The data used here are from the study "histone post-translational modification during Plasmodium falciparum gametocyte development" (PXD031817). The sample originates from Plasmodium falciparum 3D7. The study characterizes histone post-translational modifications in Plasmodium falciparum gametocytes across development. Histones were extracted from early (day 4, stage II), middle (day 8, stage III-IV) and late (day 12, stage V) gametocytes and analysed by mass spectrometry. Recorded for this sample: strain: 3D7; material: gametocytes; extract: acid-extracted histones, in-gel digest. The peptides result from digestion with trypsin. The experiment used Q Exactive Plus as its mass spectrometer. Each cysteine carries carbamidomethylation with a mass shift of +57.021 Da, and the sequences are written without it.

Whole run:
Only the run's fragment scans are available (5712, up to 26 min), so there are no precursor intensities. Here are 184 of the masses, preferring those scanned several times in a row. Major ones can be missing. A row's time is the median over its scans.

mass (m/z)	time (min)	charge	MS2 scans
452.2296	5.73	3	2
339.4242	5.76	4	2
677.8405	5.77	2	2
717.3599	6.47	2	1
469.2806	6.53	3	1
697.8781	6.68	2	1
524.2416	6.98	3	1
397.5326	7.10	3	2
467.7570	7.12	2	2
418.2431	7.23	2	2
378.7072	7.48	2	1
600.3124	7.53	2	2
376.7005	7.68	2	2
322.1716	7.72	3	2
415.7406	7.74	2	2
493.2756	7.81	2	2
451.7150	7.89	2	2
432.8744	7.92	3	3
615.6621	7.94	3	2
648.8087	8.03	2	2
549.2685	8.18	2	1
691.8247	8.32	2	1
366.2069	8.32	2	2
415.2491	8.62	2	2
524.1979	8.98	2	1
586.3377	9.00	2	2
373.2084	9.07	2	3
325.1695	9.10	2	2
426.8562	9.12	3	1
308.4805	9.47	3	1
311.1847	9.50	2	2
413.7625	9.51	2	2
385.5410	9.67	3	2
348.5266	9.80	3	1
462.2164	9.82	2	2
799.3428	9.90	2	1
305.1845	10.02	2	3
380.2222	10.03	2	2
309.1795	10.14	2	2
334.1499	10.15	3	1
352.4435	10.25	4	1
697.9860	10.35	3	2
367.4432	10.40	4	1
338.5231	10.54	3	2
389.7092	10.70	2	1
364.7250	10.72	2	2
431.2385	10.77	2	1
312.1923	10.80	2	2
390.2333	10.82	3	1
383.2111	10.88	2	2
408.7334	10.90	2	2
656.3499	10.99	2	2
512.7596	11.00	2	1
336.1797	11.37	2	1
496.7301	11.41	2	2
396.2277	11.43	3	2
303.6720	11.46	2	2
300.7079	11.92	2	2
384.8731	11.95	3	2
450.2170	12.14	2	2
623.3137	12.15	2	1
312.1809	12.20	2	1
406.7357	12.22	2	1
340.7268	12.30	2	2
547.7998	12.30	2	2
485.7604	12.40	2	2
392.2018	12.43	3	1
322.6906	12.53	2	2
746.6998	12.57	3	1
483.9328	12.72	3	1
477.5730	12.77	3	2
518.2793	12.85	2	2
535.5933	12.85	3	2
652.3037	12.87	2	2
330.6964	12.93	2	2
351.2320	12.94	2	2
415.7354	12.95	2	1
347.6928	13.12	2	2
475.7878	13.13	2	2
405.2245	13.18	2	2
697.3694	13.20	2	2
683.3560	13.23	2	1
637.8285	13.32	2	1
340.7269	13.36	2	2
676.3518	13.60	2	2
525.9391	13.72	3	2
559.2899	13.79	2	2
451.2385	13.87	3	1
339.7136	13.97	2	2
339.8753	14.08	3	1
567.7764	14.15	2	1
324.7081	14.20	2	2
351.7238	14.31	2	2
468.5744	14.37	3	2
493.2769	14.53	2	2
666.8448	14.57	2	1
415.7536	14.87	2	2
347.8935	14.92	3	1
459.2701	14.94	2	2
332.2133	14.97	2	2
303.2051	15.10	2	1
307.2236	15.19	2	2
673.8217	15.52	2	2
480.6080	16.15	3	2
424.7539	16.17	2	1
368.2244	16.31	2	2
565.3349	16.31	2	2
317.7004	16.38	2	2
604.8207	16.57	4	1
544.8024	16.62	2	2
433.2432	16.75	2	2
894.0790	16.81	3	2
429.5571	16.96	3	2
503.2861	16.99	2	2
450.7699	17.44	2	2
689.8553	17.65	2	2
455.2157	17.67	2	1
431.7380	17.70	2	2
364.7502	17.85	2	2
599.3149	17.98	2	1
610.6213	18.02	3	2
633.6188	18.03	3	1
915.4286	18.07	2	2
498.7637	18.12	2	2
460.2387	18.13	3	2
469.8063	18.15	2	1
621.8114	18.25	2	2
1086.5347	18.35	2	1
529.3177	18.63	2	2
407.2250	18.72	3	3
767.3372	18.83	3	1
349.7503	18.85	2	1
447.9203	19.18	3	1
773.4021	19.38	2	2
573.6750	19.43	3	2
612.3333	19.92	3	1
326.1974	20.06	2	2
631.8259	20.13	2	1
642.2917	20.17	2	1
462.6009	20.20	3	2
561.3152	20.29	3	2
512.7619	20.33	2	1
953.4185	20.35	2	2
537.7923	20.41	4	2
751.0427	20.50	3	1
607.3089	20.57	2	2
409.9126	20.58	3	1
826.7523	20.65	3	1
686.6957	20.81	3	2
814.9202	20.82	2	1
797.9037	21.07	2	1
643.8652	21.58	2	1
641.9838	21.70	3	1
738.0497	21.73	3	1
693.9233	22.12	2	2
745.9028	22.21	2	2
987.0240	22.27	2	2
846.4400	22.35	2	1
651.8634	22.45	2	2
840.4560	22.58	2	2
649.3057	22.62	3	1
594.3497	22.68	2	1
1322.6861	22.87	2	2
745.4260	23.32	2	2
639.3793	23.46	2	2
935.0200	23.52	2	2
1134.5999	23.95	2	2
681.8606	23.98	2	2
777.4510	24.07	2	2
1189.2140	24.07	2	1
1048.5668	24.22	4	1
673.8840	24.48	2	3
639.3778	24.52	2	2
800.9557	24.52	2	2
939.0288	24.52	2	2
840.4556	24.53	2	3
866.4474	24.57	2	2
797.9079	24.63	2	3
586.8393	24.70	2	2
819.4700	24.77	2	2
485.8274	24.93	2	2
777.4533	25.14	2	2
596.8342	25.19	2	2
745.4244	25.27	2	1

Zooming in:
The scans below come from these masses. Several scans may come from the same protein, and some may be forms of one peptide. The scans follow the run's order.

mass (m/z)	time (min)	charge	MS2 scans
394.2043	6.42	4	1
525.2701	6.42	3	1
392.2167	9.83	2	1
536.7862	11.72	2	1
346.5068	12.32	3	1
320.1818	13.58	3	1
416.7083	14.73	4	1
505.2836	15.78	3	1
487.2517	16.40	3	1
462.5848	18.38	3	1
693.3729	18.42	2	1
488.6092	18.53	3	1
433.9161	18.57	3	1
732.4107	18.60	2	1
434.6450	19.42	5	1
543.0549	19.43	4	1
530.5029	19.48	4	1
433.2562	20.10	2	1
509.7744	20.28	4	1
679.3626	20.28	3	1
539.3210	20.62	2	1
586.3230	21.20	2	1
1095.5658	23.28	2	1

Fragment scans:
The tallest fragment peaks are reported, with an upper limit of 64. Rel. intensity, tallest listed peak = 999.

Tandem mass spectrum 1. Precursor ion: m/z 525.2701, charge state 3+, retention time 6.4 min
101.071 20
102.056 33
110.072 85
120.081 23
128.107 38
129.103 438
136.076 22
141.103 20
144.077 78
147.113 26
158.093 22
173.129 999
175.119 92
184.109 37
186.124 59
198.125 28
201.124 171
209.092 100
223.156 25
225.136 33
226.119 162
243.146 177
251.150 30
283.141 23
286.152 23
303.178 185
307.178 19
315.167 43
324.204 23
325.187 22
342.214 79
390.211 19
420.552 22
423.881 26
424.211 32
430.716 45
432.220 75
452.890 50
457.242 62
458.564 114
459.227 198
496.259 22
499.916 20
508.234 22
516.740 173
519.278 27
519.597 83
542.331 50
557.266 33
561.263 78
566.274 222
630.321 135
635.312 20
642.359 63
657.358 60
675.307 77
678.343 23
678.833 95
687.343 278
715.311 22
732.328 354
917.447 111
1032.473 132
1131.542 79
Assigned peaks: 175.119 (y1) | 303.178 (y2) | 432.220 (y3) | 561.263 (y4) | 675.307 (y5) | 732.328 (y6) | 430.716 (y7²⁺) | 917.447 (y8) | 459.227 (y8²⁺) | 1032.473 (y9) | 516.740 (y9²⁺) | 1131.542 (y10) | 566.274 (y10²⁺) | 630.321 (y11²⁺) | 420.552 (y11³⁺) | 687.343 (y12²⁺) | 458.564 (y12³⁺) | 496.259 (y13³⁺) | 201.124 (b2) | 315.167 (b3) | 542.331 (b5) | 657.358 (b6) | 158.093 (y1-NH3) | 286.152 (y2-NH3) | 557.266 (y10-H2O²⁺) | 678.343 (y12-H2O²⁺) | 678.833 (y12-NH3²⁺) | 173.129 (a2) | 519.597 (precursor-NH3³⁺) | 186.124 (int(GK)) | 243.146 (int(NK)) | 342.214 (int(NKV)) | 457.242 (int(NKVD)) | 101.071 (Q immonium) | 102.056 (E immonium)
Shortlist:
1) SINKVDGKGNEEQR 0.99

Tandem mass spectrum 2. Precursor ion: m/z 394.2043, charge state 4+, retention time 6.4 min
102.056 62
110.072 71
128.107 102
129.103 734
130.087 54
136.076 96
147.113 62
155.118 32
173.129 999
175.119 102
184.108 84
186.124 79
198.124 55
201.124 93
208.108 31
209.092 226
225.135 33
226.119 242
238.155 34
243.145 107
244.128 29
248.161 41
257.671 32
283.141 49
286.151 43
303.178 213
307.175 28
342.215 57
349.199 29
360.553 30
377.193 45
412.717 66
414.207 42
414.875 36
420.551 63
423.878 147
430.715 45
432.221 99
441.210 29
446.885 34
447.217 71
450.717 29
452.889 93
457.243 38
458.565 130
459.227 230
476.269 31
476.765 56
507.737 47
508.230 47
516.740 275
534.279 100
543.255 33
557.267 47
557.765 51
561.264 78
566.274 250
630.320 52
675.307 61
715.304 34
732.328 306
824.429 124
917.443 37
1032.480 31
Same neutral mass as scan 1, in a different charge state and at about the same time. The peaks in common include that scan's y8, y8²⁺, y9, y9²⁺, y10²⁺, y11²⁺, y11³⁺ and y12³⁺.
Assigned peaks: 175.119 (y1) | 303.178 (y2) | 432.221 (y3) | 561.264 (y4) | 675.307 (y5) | 732.328 (y6) | 430.715 (y7²⁺) | 917.443 (y8) | 459.227 (y8²⁺) | 1032.480 (y9) | 516.740 (y9²⁺) | 566.274 (y10²⁺) | 630.320 (y11²⁺) | 420.551 (y11³⁺) | 458.565 (y12³⁺) | 201.124 (b2) | 286.151 (y2-NH3) | 414.207 (y3-H2O) | 543.255 (y4-H2O) | 715.304 (y6-NH3) | 450.717 (y8-NH3²⁺) | 507.737 (y9-H2O²⁺) | 508.230 (y9-NH3²⁺) | 557.267 (y10-H2O²⁺) | 557.765 (y10-NH3²⁺) | 173.129 (a2) | 186.124 (int(GK)) | 243.145 (int(NK)) | 342.215 (int(NKV)) | 457.243 (int(NKVD)) | 102.056 (E immonium)
Shortlist:
1) SINKVDGKGNEEQR 0.99

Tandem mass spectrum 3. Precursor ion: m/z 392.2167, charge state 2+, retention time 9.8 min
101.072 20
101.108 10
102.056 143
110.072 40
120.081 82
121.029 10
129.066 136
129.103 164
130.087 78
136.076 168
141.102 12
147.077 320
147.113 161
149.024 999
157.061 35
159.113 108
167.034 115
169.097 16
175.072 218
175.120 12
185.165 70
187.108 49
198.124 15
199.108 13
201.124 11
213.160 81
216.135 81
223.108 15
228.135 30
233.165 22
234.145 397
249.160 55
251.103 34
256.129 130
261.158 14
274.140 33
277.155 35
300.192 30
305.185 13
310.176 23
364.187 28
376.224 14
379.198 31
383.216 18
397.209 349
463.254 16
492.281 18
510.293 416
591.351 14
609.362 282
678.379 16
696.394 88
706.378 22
Assigned peaks: 147.113 (y1) | 234.145 (y2) | 397.209 (y3) | 510.293 (y4) | 609.362 (y5) | 305.185 (y5²⁺) | 696.394 (y6) | 175.072 (b2) | 274.140 (b3) | 129.103 (y1-H2O) | 130.087 (y1-NH3) | 216.135 (y2-H2O) | 379.198 (y3-H2O) | 492.281 (y4-H2O) | 591.351 (y5-H2O) | 678.379 (y6-H2O) | 157.061 (b2-H2O) | 256.129 (b3-H2O) | 147.077 (a2) | 383.216 (precursor-H2O²⁺) | 159.113 (int(SV-CO)) | 169.097 (int(SV-H2O)) | 185.165 (int(VL-CO)) | 187.108 (int(SV)) | 213.160 (int(VL)) | 223.108 (int(YS-CO)) | 249.160 (int(LY-CO)) | 251.103 (int(YS)) | 277.155 (int(LY)) | 300.192 (int(SVL)) | 364.187 (int(LYS)) | 376.224 (int(VLY)) | 463.254 (int(SVLY)) | 101.108 (K immonium) | 136.076 (Y immonium)
Shortlist:
1) SSVLYSK 0.99

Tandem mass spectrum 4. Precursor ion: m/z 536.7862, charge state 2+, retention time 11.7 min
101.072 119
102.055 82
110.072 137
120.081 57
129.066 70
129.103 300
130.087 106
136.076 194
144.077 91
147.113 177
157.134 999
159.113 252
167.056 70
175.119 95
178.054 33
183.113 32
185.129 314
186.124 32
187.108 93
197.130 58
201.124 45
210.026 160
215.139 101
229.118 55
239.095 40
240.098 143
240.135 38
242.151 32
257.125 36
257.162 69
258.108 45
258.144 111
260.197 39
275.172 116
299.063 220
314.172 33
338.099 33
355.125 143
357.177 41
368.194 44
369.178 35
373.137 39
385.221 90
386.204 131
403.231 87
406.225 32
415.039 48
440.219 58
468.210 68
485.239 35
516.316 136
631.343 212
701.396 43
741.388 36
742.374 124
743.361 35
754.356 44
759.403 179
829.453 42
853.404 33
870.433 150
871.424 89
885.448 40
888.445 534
Assigned peaks: 147.113 (y1) | 275.172 (y2) | 403.231 (y3) | 516.316 (y4) | 631.343 (y5) | 759.403 (y6) | 888.445 (y7) | 185.129 (b2) | 314.172 (b3) | 129.103 (y1-H2O) | 130.087 (y1-NH3) | 257.162 (y2-H2O) | 258.144 (y2-NH3) | 385.221 (y3-H2O) | 386.204 (y3-NH3) | 741.388 (y6-H2O) | 742.374 (y6-NH3) | 870.433 (y7-H2O) | 871.424 (y7-NH3) | 157.134 (a2) | 201.124 (int(DL-CO)) | 229.118 (int(DL)) | 240.098 (int(EQ-H2O)) | 242.151 (int(LQ)) | 257.125 (int(QQ)) | 258.108 (int(EQ)) | 355.125 (int(EQD-H2O)) | 357.177 (int(QDL)) | 373.137 (int(EQD)) | 485.239 (int(QDLQ)) | 101.072 (Q immonium) | 102.055 (E immonium)
Shortlist:
1) AIEQDLQQK 0.99

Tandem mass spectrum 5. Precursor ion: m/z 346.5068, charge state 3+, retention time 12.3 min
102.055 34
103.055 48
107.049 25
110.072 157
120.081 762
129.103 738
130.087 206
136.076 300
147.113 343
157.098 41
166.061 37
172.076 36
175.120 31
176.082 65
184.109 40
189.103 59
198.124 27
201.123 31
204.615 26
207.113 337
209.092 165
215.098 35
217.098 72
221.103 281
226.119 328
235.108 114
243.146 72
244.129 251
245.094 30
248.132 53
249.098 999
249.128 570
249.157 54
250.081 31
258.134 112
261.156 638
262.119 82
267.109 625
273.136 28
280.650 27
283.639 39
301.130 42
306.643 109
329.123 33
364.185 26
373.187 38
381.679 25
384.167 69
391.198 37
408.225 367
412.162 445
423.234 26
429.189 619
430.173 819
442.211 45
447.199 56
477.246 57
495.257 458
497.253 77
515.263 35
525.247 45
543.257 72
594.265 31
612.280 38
Assigned peaks: 147.113 (y1) | 261.156 (y2) | 408.225 (y3) | 204.615 (y3²⁺) | 495.257 (y4) | 248.132 (y4²⁺) | 267.109 (b2) | 430.173 (b3) | 543.257 (b4) | 129.103 (y1-H2O) | 130.087 (y1-NH3) | 243.146 (y2-H2O) | 244.129 (y2-NH3) | 391.198 (y3-NH3) | 477.246 (y4-H2O) | 249.098 (b2-H2O) | 412.162 (b3-H2O) | 525.247 (b4-H2O) | 612.280 (b5-H2O) | 306.643 (b5-H2O²⁺) | 102.055 (a1) | 515.263 (a4) | 201.123 (int(IS)) | 207.113 (int(SF-CO)) | 217.098 (int(SF-H2O)) | 235.108 (int(SF)) | 262.119 (int(FN)) | 273.136 (int(HY-CO)) | 301.130 (int(HY)) | 364.185 (int(YIS)) | 110.072 (H immonium) | 120.081 (F immonium) | 136.076 (Y immonium)
Shortlist:
1) EHYISFNK 0.99

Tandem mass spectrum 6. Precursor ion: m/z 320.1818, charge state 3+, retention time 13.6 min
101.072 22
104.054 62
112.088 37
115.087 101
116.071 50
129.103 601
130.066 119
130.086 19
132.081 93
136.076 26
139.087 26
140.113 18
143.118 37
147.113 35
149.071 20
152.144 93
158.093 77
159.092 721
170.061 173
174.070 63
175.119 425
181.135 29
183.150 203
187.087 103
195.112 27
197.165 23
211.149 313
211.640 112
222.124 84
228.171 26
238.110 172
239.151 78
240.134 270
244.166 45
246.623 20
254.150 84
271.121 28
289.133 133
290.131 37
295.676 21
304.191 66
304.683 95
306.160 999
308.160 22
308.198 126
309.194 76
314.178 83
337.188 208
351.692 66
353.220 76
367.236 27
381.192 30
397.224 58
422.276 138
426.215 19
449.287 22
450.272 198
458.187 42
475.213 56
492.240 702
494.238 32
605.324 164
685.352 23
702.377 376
Assigned peaks: 175.119 (y1) | 306.160 (y2) | 492.240 (y3) | 246.623 (y3²⁺) | 605.324 (y4) | 702.377 (y5) | 351.692 (y5²⁺) | 158.093 (y1-NH3) | 289.133 (y2-NH3) | 475.213 (y3-NH3) | 238.110 (y3-NH3²⁺) | 685.352 (y5-NH3) | 239.151 (b2-H2O) | 240.134 (b2-NH3) | 337.188 (b3-NH3) | 449.287 (b4-H2O) | 450.272 (b4-NH3) | 101.072 (a1) | 314.178 (precursor-H2O³⁺) | 397.224 (int(PLW)) | 104.054 (M immonium) | 112.088 (R-NH3 immonium) | 159.092 (W immonium)
Shortlist:
1) QKPLWMR 0.99

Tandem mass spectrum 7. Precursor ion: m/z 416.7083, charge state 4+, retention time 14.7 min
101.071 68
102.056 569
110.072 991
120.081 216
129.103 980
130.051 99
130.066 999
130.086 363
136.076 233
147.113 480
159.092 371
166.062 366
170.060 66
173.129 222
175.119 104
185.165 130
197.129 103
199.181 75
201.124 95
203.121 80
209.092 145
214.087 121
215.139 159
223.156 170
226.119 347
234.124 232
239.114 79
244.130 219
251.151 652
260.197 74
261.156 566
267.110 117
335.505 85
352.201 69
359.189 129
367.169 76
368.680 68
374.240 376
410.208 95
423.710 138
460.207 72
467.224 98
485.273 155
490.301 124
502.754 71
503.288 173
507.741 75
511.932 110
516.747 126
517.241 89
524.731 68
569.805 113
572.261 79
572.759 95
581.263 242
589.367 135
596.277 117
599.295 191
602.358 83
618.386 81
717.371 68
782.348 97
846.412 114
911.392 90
Assigned peaks: 147.113 (y1) | 261.156 (y2) | 374.240 (y3) | 503.288 (y4) | 251.151 (b2) | 352.201 (b3) | 717.371 (b6) | 359.189 (b6²⁺) | 846.412 (b7) | 423.710 (b7²⁺) | 516.747 (b8²⁺) | 129.103 (y1-H2O) | 130.086 (y1-NH3) | 244.130 (y2-NH3) | 485.273 (y4-H2O) | 507.741 (b8-H2O²⁺) | 572.261 (b9-H2O²⁺) | 223.156 (a2) | 173.129 (int(TV-CO)) | 201.124 (int(TV)) | 239.114 (int(HT)) | 267.110 (int(EH)) | 467.224 (int(HTVE)) | 102.056 (E immonium) | 110.072 (H immonium) | 159.092 (W immonium) | 572.759 (b9-H2O²⁺ 13C)
Shortlist:
1) IHTVEHEWEELNK 0.99

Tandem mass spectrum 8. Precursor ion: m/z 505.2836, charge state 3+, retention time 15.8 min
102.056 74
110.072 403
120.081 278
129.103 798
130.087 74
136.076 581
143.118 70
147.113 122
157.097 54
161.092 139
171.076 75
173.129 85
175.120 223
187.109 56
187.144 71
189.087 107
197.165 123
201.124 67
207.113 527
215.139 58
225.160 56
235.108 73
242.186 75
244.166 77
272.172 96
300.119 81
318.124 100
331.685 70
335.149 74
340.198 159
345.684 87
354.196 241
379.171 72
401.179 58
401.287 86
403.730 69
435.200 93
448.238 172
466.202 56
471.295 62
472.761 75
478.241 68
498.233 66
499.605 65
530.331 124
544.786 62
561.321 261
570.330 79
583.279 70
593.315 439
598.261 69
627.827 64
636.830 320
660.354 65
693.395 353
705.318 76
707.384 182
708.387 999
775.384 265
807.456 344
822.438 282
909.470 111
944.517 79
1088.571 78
Assigned peaks: 175.120 (y1) | 335.149 (y2) | 448.238 (y3) | 561.321 (y4) | 708.387 (y5) | 807.456 (y6) | 944.517 (y7) | 472.761 (y7²⁺) | 1088.571 (y9) | 544.786 (y9²⁺) | 593.315 (y10²⁺) | 636.830 (y11²⁺) | 242.186 (b2) | 570.330 (b6) | 707.384 (b7) | 354.196 (b7²⁺) | 403.730 (b8²⁺) | 318.124 (y2-NH3) | 627.827 (y11-H2O²⁺) | 225.160 (b2-NH3) | 345.684 (b7-NH3²⁺) | 499.605 (precursor-NH3³⁺) | 173.129 (int(LS-CO)) | 201.124 (int(LS)) | 379.171 (int(PGSH)) | 478.241 (int(PGSHV)) | 110.072 (H immonium) | 120.081 (F immonium)
Shortlist:
1) KLSPGSHVFILCR 0.99

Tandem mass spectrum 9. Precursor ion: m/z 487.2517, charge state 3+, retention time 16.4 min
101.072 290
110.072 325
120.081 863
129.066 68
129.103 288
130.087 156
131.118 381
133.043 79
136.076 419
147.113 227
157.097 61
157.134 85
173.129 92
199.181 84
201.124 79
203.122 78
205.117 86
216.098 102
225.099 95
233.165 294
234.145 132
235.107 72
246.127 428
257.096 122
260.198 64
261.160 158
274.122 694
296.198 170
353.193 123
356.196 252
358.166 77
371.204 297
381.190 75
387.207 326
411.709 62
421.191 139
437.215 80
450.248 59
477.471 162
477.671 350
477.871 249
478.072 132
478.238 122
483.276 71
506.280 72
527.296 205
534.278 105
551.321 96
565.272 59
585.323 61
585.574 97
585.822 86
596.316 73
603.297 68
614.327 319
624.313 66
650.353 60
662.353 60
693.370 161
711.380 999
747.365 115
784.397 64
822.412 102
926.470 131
Assigned peaks: 147.113 (y1) | 234.145 (y2) | 371.204 (y3) | 527.296 (y5) | 614.327 (y6) | 711.380 (y7) | 356.196 (y7²⁺) | 926.470 (y9) | 274.122 (b2) | 387.207 (b3) | 534.278 (b4) | 129.103 (y1-H2O) | 130.087 (y1-NH3) | 353.193 (y3-H2O) | 596.316 (y6-H2O) | 693.370 (y7-H2O) | 822.412 (y8-NH3) | 411.709 (y8-NH3²⁺) | 603.297 (b5-H2O) | 246.127 (a2) | 506.280 (a4) | 157.097 (int(GV)) | 216.098 (int(SQ)) | 225.099 (int(HS)) | 233.165 (int(LF-CO)) | 235.107 (int(FS)) | 261.160 (int(LF)) | 381.190 (int(SGVH)) | 421.191 (int(CLF)) | 478.238 (int(PSGVH)) | 565.272 (int(PSGVHS)) | 101.072 (Q immonium) | 110.072 (H immonium) | 120.081 (F immonium) | 133.043 (C(cam) immonium)
Shortlist:
1) LCLFSQPSGVHSK 0.99

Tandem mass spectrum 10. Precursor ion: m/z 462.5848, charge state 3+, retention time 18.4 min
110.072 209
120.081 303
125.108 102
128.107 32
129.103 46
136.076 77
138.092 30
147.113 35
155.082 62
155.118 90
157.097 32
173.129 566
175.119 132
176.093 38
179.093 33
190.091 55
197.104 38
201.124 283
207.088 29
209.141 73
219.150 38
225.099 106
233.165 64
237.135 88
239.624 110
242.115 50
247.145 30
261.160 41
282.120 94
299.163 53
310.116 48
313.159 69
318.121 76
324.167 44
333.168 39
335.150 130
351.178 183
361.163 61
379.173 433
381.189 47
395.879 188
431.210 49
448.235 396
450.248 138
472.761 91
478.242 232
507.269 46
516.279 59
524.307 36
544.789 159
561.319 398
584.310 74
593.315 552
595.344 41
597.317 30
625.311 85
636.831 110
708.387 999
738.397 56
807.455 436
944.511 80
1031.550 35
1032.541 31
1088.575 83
Against scan 8, this peptide measures about 128.10 Da lighter. Recurring here: scan 8's y5, y6, y7, y7²⁺, y9, y9²⁺, y10²⁺ and y11²⁺.
Assigned peaks: 175.119 (y1) | 335.150 (y2) | 448.235 (y3) | 561.319 (y4) | 708.387 (y5) | 807.455 (y6) | 944.511 (y7) | 472.761 (y7²⁺) | 1031.550 (y8) | 516.279 (y8²⁺) | 1088.575 (y9) | 544.789 (y9²⁺) | 593.315 (y10²⁺) | 395.879 (y10³⁺) | 636.831 (y11²⁺) | 201.124 (b2) | 318.121 (y2-NH3) | 431.210 (y3-NH3) | 507.269 (y8-H2O²⁺) | 584.310 (y10-H2O²⁺) | 597.317 (b11-H2O²⁺) | 173.129 (a2) | 155.082 (int(PG)) | 197.104 (int(SH-CO)) | 207.088 (int(SH-H2O)) | 209.141 (int(HV-CO)) | 219.150 (int(VF-CO)) | 225.099 (int(SH)) | 233.165 (int(FI-CO)) | 237.135 (int(HV)) | 242.115 (int(SPG)) | 247.145 (int(VF)) | 261.160 (int(FI)) | 282.120 (int(GSH)) | 324.167 (int(SHV)) | 379.173 (int(PGSH)) | 381.189 (int(GSHV)) | 478.242 (int(PGSHV)) | 625.311 (int(PGSHVF)) | 110.072 (H immonium) | 120.081 (F immonium)
Shortlist:
1) LSPGSHVFILCR 0.99

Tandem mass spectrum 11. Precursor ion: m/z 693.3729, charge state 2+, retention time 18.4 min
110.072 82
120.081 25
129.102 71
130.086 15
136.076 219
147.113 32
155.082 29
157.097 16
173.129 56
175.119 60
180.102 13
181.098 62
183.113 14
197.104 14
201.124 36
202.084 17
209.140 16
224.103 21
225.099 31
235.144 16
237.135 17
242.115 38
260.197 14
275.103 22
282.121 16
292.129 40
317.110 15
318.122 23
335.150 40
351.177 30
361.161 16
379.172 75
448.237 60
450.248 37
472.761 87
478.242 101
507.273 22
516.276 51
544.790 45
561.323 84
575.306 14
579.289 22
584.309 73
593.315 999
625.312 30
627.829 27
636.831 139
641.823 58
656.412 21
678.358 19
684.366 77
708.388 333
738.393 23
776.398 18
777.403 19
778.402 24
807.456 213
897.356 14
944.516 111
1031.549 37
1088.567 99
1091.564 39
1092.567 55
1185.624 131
Same neutral mass as scan 10, in a different charge state and at about the same time. Recurring here: scan 10's y7, y7²⁺, y8, y8²⁺, y9, y9²⁺, y10²⁺ and y11²⁺.
Assigned peaks: 175.119 (y1) | 335.150 (y2) | 448.237 (y3) | 561.323 (y4) | 708.388 (y5) | 807.456 (y6) | 944.516 (y7) | 472.761 (y7²⁺) | 1031.549 (y8) | 516.276 (y8²⁺) | 1088.567 (y9) | 544.790 (y9²⁺) | 1185.624 (y10) | 593.315 (y10²⁺) | 636.831 (y11²⁺) | 201.124 (b2) | 579.289 (b6) | 678.358 (b7) | 318.122 (y2-NH3) | 507.273 (y8-H2O²⁺) | 584.309 (y10-H2O²⁺) | 627.829 (y11-H2O²⁺) | 183.113 (b2-H2O) | 173.129 (a2) | 684.366 (precursor-H2O²⁺) | 155.082 (int(PG)) | 197.104 (int(SH-CO)) | 209.140 (int(HV-CO)) | 224.103 (int(SPG-H2O)) | 225.099 (int(SH)) | 237.135 (int(HV)) | 242.115 (int(SPG)) | 282.121 (int(GSH)) | 379.172 (int(PGSH)) | 478.242 (int(PGSHV)) | 625.312 (int(PGSHVF)) | 110.072 (H immonium) | 120.081 (F immonium)
Shortlist:
1) LSPGSHVFILCR 0.99

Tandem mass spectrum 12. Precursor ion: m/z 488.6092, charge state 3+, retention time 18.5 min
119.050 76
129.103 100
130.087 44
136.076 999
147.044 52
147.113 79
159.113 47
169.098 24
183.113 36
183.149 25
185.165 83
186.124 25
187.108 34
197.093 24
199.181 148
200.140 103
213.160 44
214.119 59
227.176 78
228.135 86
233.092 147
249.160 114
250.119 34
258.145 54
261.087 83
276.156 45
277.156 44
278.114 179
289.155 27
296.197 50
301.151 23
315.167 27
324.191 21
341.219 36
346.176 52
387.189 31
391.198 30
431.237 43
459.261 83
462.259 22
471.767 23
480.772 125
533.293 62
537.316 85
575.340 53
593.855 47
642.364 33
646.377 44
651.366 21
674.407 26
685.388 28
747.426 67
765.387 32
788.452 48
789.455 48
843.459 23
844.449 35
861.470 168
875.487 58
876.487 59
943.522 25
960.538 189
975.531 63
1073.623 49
Assigned peaks: 147.113 (y1) | 276.156 (y2) | 533.293 (y4) | 646.377 (y5) | 747.426 (y6) | 861.470 (y7) | 431.237 (y7²⁺) | 960.538 (y8) | 480.772 (y8²⁺) | 1073.623 (y9) | 537.316 (y9²⁺) | 593.855 (y10²⁺) | 278.114 (b2) | 391.198 (b3) | 129.103 (y1-H2O) | 130.087 (y1-NH3) | 258.145 (y2-H2O) | 387.189 (y3-H2O) | 843.459 (y7-H2O) | 844.449 (y7-NH3) | 471.767 (y8-H2O²⁺) | 642.364 (y11-NH3²⁺) | 261.087 (b2-NH3) | 250.119 (a2) | 185.165 (int(IV-CO)) | 186.124 (int(VN-CO)) | 199.181 (int(LI-CO)) | 200.140 (int(NL-CO)) | 213.160 (int(IV)) | 214.119 (int(VN)) | 227.176 (int(LI)) | 228.135 (int(NL)) | 315.167 (int(VNT)) | 341.219 (int(NLI)) | 136.076 (Y immonium)
Shortlist:
1) YNLIVNTLKEEK 0.99

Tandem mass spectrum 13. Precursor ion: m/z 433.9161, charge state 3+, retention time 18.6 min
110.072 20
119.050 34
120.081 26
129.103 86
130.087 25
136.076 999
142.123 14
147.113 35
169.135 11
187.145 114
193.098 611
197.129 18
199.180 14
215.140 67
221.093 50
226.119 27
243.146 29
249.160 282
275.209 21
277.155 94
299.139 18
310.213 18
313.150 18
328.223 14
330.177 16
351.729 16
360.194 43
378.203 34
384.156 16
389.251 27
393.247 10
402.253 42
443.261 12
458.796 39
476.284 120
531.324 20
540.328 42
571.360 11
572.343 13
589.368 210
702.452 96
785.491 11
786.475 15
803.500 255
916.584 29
Assigned peaks: 147.113 (y1) | 275.209 (y2) | 389.251 (y3) | 476.284 (y4) | 589.368 (y5) | 702.452 (y6) | 351.729 (y6²⁺) | 803.500 (y7) | 402.253 (y7²⁺) | 916.584 (y8) | 458.796 (y8²⁺) | 540.328 (y9²⁺) | 221.093 (b2) | 384.156 (b3) | 129.103 (y1-H2O) | 130.087 (y1-NH3) | 571.360 (y5-H2O) | 572.343 (y5-NH3) | 785.491 (y7-H2O) | 786.475 (y7-NH3) | 393.247 (y7-H2O²⁺) | 531.324 (y9-H2O²⁺) | 193.098 (a2) | 187.145 (int(LT-CO)) | 197.129 (int(LT-H2O)) | 215.140 (int(LT)) | 243.146 (int(NK)) | 249.160 (int(YL-CO)) | 277.155 (int(YL)) | 310.213 (int(LTI-H2O)) | 328.223 (int(LTI)) | 330.177 (int(SNK)) | 360.194 (int(YLT-H2O)) | 378.203 (int(YLT)) | 443.261 (int(LSNK)) | 136.076 (Y immonium)
Shortlist:
1) GYYLTILSNKK 0.99

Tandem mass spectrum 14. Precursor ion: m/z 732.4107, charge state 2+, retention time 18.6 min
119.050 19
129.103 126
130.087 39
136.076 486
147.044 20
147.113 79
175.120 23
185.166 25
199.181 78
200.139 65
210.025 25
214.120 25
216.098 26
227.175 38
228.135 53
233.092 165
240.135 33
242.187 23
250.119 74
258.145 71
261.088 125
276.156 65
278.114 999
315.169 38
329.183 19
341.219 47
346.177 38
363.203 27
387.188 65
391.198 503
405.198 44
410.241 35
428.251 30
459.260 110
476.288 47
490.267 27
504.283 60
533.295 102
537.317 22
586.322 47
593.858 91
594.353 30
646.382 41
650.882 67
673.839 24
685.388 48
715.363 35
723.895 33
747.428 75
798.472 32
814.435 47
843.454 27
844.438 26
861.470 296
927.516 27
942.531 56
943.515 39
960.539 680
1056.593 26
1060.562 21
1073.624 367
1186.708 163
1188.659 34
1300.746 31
Same neutral mass as scan 12, in a different charge state and at about the same time. Shared peaks include that scan's y4, y5, y6, y7, y8, y9, y9²⁺ and y10²⁺.
Assigned peaks: 147.113 (y1) | 276.156 (y2) | 405.198 (y3) | 533.295 (y4) | 646.382 (y5) | 747.428 (y6) | 861.470 (y7) | 960.539 (y8) | 1073.624 (y9) | 537.317 (y9²⁺) | 1186.708 (y10) | 593.858 (y10²⁺) | 1300.746 (y11) | 650.882 (y11²⁺) | 278.114 (b2) | 391.198 (b3) | 504.283 (b4) | 1188.659 (b10) | 129.103 (y1-H2O) | 130.087 (y1-NH3) | 258.145 (y2-H2O) | 387.188 (y3-H2O) | 843.454 (y7-H2O) | 844.438 (y7-NH3) | 942.531 (y8-H2O) | 943.515 (y8-NH3) | 1056.593 (y9-NH3) | 261.088 (b2-NH3) | 586.322 (b5-NH3) | 250.119 (a2) | 363.203 (a3) | 476.288 (a4) | 723.895 (precursor-NH3²⁺) | 199.181 (int(LI-CO)) | 200.139 (int(NL-CO)) | 214.120 (int(VN)) | 216.098 (int(NT)) | 227.175 (int(LI)) | 228.135 (int(NL)) | 242.187 (int(LK)) | 315.169 (int(VNT)) | 329.183 (int(NTL)) | 341.219 (int(NLI)) | 428.251 (int(IVNT)) | 136.076 (Y immonium)
Shortlist:
1) YNLIVNTLKEEK 0.99

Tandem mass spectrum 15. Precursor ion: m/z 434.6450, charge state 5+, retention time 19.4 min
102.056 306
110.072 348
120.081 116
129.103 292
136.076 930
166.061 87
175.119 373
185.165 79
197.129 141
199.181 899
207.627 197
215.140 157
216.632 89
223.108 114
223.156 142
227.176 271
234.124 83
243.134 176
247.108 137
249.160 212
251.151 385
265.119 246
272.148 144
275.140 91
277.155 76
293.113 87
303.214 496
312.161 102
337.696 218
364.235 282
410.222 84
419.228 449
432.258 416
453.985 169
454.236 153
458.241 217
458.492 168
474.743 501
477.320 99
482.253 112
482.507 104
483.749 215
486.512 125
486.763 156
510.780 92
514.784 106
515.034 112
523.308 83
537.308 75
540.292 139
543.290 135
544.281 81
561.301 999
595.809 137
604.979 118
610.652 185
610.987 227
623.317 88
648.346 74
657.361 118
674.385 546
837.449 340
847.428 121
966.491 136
Assigned peaks: 175.119 (y1) | 303.214 (y2) | 432.258 (y3) | 216.632 (y3²⁺) | 561.301 (y4) | 674.385 (y5) | 337.696 (y5²⁺) | 837.449 (y6) | 419.228 (y6²⁺) | 966.491 (y7) | 483.749 (y7²⁺) | 540.292 (y8²⁺) | 610.652 (y14³⁺) | 648.346 (y15³⁺) | 227.176 (b2) | 477.320 (b4) | 207.627 (y3-H2O²⁺) | 543.290 (y4-H2O) | 272.148 (y4-H2O²⁺) | 657.361 (y5-NH3) | 410.222 (y6-H2O²⁺) | 474.743 (y7-H2O²⁺) | 595.809 (y9-NH3²⁺) | 537.308 (b9-NH3²⁺) | 199.181 (a2) | 215.140 (int(LE-CO)) | 223.156 (int(LH-CO)) | 243.134 (int(LE)) | 249.160 (int(YL-CO)) | 251.151 (int(LH)) | 265.119 (int(EY-CO)) | 277.155 (int(YL)) | 293.113 (int(EY)) | 364.235 (int(ILH)) | 102.056 (E immonium) | 110.072 (H immonium) | 136.076 (Y immonium) | 610.987 (y14³⁺ 13C)
Shortlist:
1) IILHLKEDQLEYLEEKR 0.99

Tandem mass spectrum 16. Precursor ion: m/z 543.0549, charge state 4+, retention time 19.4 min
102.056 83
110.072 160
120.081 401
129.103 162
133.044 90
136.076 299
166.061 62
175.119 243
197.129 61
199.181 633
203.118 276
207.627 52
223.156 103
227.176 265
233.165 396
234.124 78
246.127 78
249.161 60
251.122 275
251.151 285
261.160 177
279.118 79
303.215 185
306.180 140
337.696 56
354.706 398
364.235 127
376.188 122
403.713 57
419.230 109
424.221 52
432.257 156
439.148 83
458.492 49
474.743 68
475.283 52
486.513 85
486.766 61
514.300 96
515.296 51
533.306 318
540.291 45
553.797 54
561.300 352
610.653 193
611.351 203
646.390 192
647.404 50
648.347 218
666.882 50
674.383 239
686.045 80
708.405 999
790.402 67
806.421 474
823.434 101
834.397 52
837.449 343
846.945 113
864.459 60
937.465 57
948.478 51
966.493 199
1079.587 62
The same neutral mass as scan 15, in a different charge state and at about the same time. The peaks in common include that scan's y5, y5²⁺, y6, y6²⁺, y7, y8²⁺, y14³⁺ and y15³⁺.
Assigned peaks: 175.119 (y1) | 303.215 (y2) | 432.257 (y3) | 561.300 (y4) | 674.383 (y5) | 337.696 (y5²⁺) | 837.449 (y6) | 419.230 (y6²⁺) | 966.493 (y7) | 540.291 (y8²⁺) | 790.402 (y12²⁺) | 846.945 (y13²⁺) | 610.653 (y14³⁺) | 648.347 (y15³⁺) | 486.513 (y15⁴⁺) | 686.045 (y16³⁺) | 227.176 (b2) | 666.882 (b11²⁺) | 207.627 (y3-H2O²⁺) | 948.478 (y7-H2O) | 474.743 (y7-H2O²⁺) | 199.181 (a2) | 364.235 (int(ILH)) | 102.056 (E immonium) | 110.072 (H immonium) | 136.076 (Y immonium) | 486.766 (y15⁴⁺ 13C)
Shortlist:
1) IILHLKEDQLEYLEEKR 0.99

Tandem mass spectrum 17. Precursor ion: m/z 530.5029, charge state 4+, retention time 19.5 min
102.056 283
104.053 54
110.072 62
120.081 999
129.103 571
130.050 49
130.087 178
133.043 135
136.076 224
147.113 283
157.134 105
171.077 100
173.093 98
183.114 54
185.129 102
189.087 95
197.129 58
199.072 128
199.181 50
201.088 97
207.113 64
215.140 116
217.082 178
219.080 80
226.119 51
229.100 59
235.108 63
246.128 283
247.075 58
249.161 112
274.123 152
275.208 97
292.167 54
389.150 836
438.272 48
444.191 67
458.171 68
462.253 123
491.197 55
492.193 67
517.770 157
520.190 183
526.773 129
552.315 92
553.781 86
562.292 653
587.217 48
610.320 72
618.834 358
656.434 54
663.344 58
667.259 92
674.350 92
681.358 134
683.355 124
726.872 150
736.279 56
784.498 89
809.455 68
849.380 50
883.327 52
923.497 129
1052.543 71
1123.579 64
Assigned peaks: 147.113 (y1) | 275.208 (y2) | 438.272 (y3) | 552.315 (y4) | 681.358 (y5) | 809.455 (y6) | 923.497 (y7) | 462.253 (y7²⁺) | 1052.543 (y8) | 526.773 (y8²⁺) | 1123.579 (y9) | 562.292 (y9²⁺) | 618.834 (y10²⁺) | 683.355 (y11²⁺) | 726.872 (y12²⁺) | 274.123 (b2) | 389.150 (b3) | 520.190 (b4) | 667.259 (b5) | 883.327 (b7) | 129.103 (y1-H2O) | 130.087 (y1-NH3) | 663.344 (y5-H2O) | 517.770 (y8-H2O²⁺) | 553.781 (y9-NH3²⁺) | 610.320 (y10-NH3²⁺) | 674.350 (y11-H2O²⁺) | 736.279 (b6-H2O) | 133.043 (a1) | 246.128 (a2) | 492.193 (a4) | 157.134 (int(LA-CO)) | 173.093 (int(AE-CO)) | 185.129 (int(LA)) | 189.087 (int(SE-CO)) | 199.072 (int(SE-H2O)) | 201.088 (int(AE)) | 207.113 (int(FS-CO)) | 217.082 (int(SE)) | 219.080 (int(DM-CO)) | 235.108 (int(FS)) | 247.075 (int(DM)) | 292.167 (int(YK)) | 102.056 (E immonium) | 104.053 (M immonium) | 120.081 (F immonium) | 136.076 (Y immonium)
Shortlist:
1) CLDMFSELAENKENYKK 0.99

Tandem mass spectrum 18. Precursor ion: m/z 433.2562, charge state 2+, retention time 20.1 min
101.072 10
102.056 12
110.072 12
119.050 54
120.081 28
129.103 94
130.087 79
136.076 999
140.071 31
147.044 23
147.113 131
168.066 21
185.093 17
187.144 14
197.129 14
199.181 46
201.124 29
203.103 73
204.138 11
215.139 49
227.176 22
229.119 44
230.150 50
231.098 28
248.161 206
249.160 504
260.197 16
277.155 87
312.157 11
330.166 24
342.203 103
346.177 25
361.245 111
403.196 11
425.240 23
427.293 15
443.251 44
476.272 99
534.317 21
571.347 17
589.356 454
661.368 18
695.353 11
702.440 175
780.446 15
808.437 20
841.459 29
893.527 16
Assigned peaks: 147.113 (y1) | 248.161 (y2) | 361.245 (y3) | 476.272 (y4) | 589.356 (y5) | 702.440 (y6) | 277.155 (b2) | 129.103 (y1-H2O) | 130.087 (y1-NH3) | 230.150 (y2-H2O) | 571.347 (y5-H2O) | 249.160 (a2) | 187.144 (int(IT-CO)) | 197.129 (int(IT-H2O)) | 199.181 (int(LL-CO)) | 201.124 (int(LD-CO)) | 215.139 (int(IT)) | 227.176 (int(LL)) | 229.119 (int(LD)) | 312.157 (int(DIT-H2O)) | 330.166 (int(DIT)) | 342.203 (int(LLD)) | 443.251 (int(LDIT)) | 136.076 (Y immonium)
Shortlist:
1) YLLDITK 0.99

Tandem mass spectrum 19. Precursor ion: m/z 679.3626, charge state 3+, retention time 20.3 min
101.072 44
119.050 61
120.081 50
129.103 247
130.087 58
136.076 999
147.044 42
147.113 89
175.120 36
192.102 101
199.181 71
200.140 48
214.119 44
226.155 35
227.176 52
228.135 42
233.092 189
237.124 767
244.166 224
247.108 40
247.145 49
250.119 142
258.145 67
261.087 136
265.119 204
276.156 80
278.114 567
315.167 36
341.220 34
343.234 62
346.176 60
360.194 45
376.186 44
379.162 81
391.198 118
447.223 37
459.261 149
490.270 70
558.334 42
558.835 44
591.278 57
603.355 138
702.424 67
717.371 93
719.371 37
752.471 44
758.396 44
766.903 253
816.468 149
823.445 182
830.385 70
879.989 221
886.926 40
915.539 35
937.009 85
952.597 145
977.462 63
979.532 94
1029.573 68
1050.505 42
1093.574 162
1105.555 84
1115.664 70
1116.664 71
Compared with scan 14, this peptide measures about 572.26 Da heavier. The peaks in common include scan 14's b2, b3, y1 and y2. Shifted by that mass, divided by the ion's charge: scan 14's y3 to 977.462 (y7 here), y4 to 1105.555 (y8 here), y9²⁺ to 823.445 (y13²⁺ here), y10²⁺ to 879.989 (y14²⁺ here), y11²⁺ to 937.009 (y15²⁺ here).
Assigned peaks: 147.113 (y1) | 276.156 (y2) | 591.278 (y4) | 719.371 (y5) | 360.194 (y5²⁺) | 977.462 (y7) | 1105.555 (y8) | 717.371 (y11²⁺) | 766.903 (y12²⁺) | 823.445 (y13²⁺) | 879.989 (y14²⁺) | 937.009 (y15²⁺) | 278.114 (b2) | 391.198 (b3) | 603.355 (b5) | 129.103 (y1-H2O) | 130.087 (y1-NH3) | 258.145 (y2-H2O) | 758.396 (y12-NH3²⁺) | 261.087 (b2-NH3) | 250.119 (a2) | 199.181 (int(LI-CO)) | 200.140 (int(NL-CO)) | 214.119 (int(VN)) | 227.176 (int(LI)) | 228.135 (int(NL)) | 315.167 (int(VNT)) | 341.220 (int(NLI)) | 343.234 (int(TLK)) | 136.076 (Y immonium)
Shortlist:
1) YNLIVNTLKEEKWEEK 0.99

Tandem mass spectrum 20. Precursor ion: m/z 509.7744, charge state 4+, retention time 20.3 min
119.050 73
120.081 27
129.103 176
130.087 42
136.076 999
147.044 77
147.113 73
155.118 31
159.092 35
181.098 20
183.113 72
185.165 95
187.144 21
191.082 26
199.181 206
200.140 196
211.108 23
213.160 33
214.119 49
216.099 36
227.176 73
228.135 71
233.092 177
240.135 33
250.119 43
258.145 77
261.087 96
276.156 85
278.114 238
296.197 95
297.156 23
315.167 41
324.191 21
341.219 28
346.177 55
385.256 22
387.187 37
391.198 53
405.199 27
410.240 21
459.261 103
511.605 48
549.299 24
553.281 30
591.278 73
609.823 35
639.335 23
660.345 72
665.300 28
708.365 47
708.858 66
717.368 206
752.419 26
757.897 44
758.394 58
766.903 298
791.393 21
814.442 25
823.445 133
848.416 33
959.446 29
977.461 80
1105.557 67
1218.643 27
The same neutral mass as scan 19, at another charge and at about the same time. Recurring here: scan 19's y1, y2, y4, y7, y8, y11²⁺, y12²⁺ and y13²⁺.
Assigned peaks: 147.113 (y1) | 276.156 (y2) | 405.199 (y3) | 591.278 (y4) | 848.416 (y6) | 977.461 (y7) | 1105.557 (y8) | 553.281 (y8²⁺) | 1218.643 (y9) | 609.823 (y9²⁺) | 660.345 (y10²⁺) | 717.368 (y11²⁺) | 766.903 (y12²⁺) | 511.605 (y12³⁺) | 823.445 (y13²⁺) | 549.299 (y13³⁺) | 278.114 (b2) | 391.198 (b3) | 129.103 (y1-H2O) | 130.087 (y1-NH3) | 258.145 (y2-H2O) | 387.187 (y3-H2O) | 959.446 (y7-H2O) | 708.365 (y11-H2O²⁺) | 708.858 (y11-NH3²⁺) | 757.897 (y12-H2O²⁺) | 758.394 (y12-NH3²⁺) | 814.442 (y13-H2O²⁺) | 261.087 (b2-NH3) | 250.119 (a2) | 185.165 (int(IV-CO)) | 199.181 (int(LI-CO)) | 200.140 (int(NL-CO)) | 213.160 (int(IV)) | 214.119 (int(VN)) | 216.099 (int(NT)) | 227.176 (int(LI)) | 228.135 (int(NL)) | 297.156 (int(VNT-H2O)) | 315.167 (int(VNT)) | 341.219 (int(NLI)) | 136.076 (Y immonium) | 159.092 (W immonium)
Shortlist:
1) YNLIVNTLKEEKWEEK 0.99

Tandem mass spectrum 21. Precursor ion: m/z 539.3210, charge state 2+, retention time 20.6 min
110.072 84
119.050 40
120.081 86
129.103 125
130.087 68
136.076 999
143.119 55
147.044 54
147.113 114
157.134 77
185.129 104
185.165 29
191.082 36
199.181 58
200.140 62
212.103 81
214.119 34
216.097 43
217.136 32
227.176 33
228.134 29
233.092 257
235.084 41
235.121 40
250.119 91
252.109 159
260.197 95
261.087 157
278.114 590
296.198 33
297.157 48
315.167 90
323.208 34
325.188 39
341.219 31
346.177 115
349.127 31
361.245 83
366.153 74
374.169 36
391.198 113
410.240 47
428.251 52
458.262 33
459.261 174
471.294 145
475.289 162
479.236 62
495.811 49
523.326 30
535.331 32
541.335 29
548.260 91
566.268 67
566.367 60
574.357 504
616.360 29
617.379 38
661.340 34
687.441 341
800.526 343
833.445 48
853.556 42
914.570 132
Relative to scan 12, the neutral mass is about 386.18 Da lighter. Recurring here: scan 12's b2, b3 and y1. Moved by the same mass: scan 12's y5 to 260.197 (y2 here), y6 to 361.245 (y3 here), y7 to 475.289 (y4 here), y8 to 574.357 (y5 here), y9 to 687.441 (y6 here).
Assigned peaks: 147.113 (y1) | 260.197 (y2) | 361.245 (y3) | 475.289 (y4) | 574.357 (y5) | 687.441 (y6) | 800.526 (y7) | 914.570 (y8) | 278.114 (b2) | 391.198 (b3) | 129.103 (y1-H2O) | 130.087 (y1-NH3) | 458.262 (y4-NH3) | 261.087 (b2-NH3) | 374.169 (b3-NH3) | 250.119 (a2) | 199.181 (int(LI-CO)) | 200.140 (int(NL-CO)) | 214.119 (int(VN)) | 216.097 (int(NT)) | 227.176 (int(LI)) | 228.134 (int(NL)) | 297.157 (int(VNT-H2O)) | 315.167 (int(VNT)) | 341.219 (int(NLI)) | 428.251 (int(IVNT)) | 136.076 (Y immonium)
Shortlist:
1) YNLIVNTLK 0.99

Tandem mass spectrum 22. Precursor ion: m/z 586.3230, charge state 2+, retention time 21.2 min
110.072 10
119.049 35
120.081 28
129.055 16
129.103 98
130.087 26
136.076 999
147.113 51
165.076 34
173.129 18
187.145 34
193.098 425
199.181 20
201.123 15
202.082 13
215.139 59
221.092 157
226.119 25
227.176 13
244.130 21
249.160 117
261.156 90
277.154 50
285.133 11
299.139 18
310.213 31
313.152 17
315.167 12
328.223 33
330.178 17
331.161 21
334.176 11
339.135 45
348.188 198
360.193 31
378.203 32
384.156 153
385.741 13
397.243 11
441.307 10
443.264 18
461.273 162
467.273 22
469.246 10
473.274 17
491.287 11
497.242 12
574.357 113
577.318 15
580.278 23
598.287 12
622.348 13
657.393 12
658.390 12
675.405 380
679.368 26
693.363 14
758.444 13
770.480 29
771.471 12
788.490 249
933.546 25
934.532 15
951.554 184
Relative to scan 13, the neutral mass is about 128.10 Da lighter. Shared peaks include scan 13's b2, b3 and y1. Shifted by that mass: that scan's y3 to 261.156 (y2 here), y4 to 348.188 (y3 here), y5 to 461.273 (y4 here), y6 to 574.357 (y5 here), y7 to 675.405 (y6 here).
Assigned peaks: 147.113 (y1) | 261.156 (y2) | 348.188 (y3) | 461.273 (y4) | 574.357 (y5) | 675.405 (y6) | 788.490 (y7) | 951.554 (y8) | 221.092 (b2) | 384.156 (b3) | 497.242 (b4) | 598.287 (b5) | 129.103 (y1-H2O) | 130.087 (y1-NH3) | 244.130 (y2-NH3) | 330.178 (y3-H2O) | 331.161 (y3-NH3) | 443.264 (y4-H2O) | 657.393 (y6-H2O) | 770.480 (y7-H2O) | 385.741 (y7-H2O²⁺) | 933.546 (y8-H2O) | 934.532 (y8-NH3) | 467.273 (y8-H2O²⁺) | 580.278 (b5-H2O) | 693.363 (b6-H2O) | 193.098 (a2) | 469.246 (a4) | 577.318 (precursor-H2O²⁺) | 173.129 (int(LS-CO)) | 187.145 (int(LT-CO)) | 199.181 (int(IL-CO)) | 201.123 (int(LS)) | 202.082 (int(SN)) | 215.139 (int(LT)) | 227.176 (int(IL)) | 249.160 (int(YL-CO)) | 277.154 (int(YL)) | 310.213 (int(LTI-H2O)) | 315.167 (int(LSN)) | 328.223 (int(LTI)) | 360.193 (int(YLT-H2O)) | 378.203 (int(YLT)) | 441.307 (int(LTIL)) | 491.287 (int(YLTI)) | 136.076 (Y immonium)
Shortlist:
1) GYYLTILSNK 0.99

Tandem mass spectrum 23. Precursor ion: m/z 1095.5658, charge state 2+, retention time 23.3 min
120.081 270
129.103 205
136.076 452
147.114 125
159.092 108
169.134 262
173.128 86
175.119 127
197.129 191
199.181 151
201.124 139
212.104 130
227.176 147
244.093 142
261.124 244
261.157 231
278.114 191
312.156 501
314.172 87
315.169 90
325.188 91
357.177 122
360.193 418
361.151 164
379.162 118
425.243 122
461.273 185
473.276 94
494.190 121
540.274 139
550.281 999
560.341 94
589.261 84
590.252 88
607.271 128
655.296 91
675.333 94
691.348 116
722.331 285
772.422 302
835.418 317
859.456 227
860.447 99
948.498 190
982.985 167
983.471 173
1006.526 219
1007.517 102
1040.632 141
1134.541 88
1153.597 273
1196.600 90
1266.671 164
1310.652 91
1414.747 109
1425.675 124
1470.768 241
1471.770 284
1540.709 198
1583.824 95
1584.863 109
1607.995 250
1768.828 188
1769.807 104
Assigned peaks: 147.114 (y1) | 261.157 (y2) | 461.273 (y4) | 560.341 (y5) | 772.422 (y7) | 859.456 (y8) | 1006.526 (y9) | 1153.597 (y10) | 1266.671 (y11) | 1470.768 (y13) | 201.124 (b2) | 607.271 (b5) | 129.103 (y1-H2O) | 589.261 (b5-H2O) | 590.252 (b5-NH3) | 173.128 (a2) | 312.156 (int(PDV)) | 315.169 (int(SIN)) | 357.177 (int(NEI)) | 494.190 (int(SYNE)) | 120.081 (F immonium) | 136.076 (Y immonium) | 1471.770 (y13 13C)
Shortlist:
1) ISYNEIGFLFFSPDVSINK 0.99

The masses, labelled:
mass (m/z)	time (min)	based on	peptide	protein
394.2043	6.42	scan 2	SINKVDGKGNEEQR	Secreted ookinete protein, putative (A0A5K1K8W5)
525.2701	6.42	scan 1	SINKVDGKGNEEQR	Secreted ookinete protein, putative (A0A5K1K8W5)
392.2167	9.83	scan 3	SSVLYSK	Secreted ookinete protein, putative (A0A5K1K8W5)
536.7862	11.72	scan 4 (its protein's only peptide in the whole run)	AIEQDLQQK	Early transcribed membrane protein 10.2 (Q8IJ76) (rests on one peptide)
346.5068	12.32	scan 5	EHYISFNK	Secreted ookinete protein, putative (A0A5K1K8W5)
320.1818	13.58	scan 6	QKPLWMR	Heat shock protein 90 (Q8IC05)
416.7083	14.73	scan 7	IHTVEHEWEELNK	Heat shock protein 90 (Q8IC05)
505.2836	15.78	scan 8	KLSPGSHVFILCR	Secreted ookinete protein, putative (A0A5K1K8W5)
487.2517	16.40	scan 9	LCLFSQPSGVHSK	Secreted ookinete protein, putative (A0A5K1K8W5)
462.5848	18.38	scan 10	LSPGSHVFILCR	Secreted ookinete protein, putative (A0A5K1K8W5)
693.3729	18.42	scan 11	LSPGSHVFILCR	Secreted ookinete protein, putative (A0A5K1K8W5)
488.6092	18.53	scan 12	YNLIVNTLKEEK	Secreted ookinete protein, putative (A0A5K1K8W5)
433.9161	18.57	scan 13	GYYLTILSNKK	Secreted ookinete protein, putative (A0A5K1K8W5)
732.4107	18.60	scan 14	YNLIVNTLKEEK	Secreted ookinete protein, putative (A0A5K1K8W5)
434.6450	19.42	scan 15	IILHLKEDQLEYLEEKR	Heat shock protein 90 (Q8IC05)
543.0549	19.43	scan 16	IILHLKEDQLEYLEEKR	Heat shock protein 90 (Q8IC05)
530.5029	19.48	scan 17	CLDMFSELAENKENYKK	Heat shock protein 90 (Q8IC05)
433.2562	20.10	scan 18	YLLDITK	Secreted ookinete protein, putative (A0A5K1K8W5)
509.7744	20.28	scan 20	YNLIVNTLKEEKWEEK	Secreted ookinete protein, putative (A0A5K1K8W5)
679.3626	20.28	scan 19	YNLIVNTLKEEKWEEK	Secreted ookinete protein, putative (A0A5K1K8W5)
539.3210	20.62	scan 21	YNLIVNTLK	Secreted ookinete protein, putative (A0A5K1K8W5)
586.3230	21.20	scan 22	GYYLTILSNK	Secreted ookinete protein, putative (A0A5K1K8W5)
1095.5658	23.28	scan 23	ISYNEIGFLFFSPDVSINK	Secreted ookinete protein, putative (A0A5K1K8W5)

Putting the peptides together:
- Scans 1, 2, 3, 5, 8, 9, 10, 11, 12, 13, 14, 18, 19, 20, 21, 22 and 23: 13 peptides of Secreted ookinete protein, putative (PF3D7_0513700, A0A5K1K8W5). These scans cover residues 45-52, 57-85, 129-142, 181-193, 215-221, 226-244, 268-274 and 277-287 of its 735 residues.
- Scans 6, 7, 15, 16 and 17: 4 peptides of Heat shock protein 90 (PF3D7_0708400, Q8IC05). These scans cover residues 173-189, 299-318 and 439-455 of its 745 residues.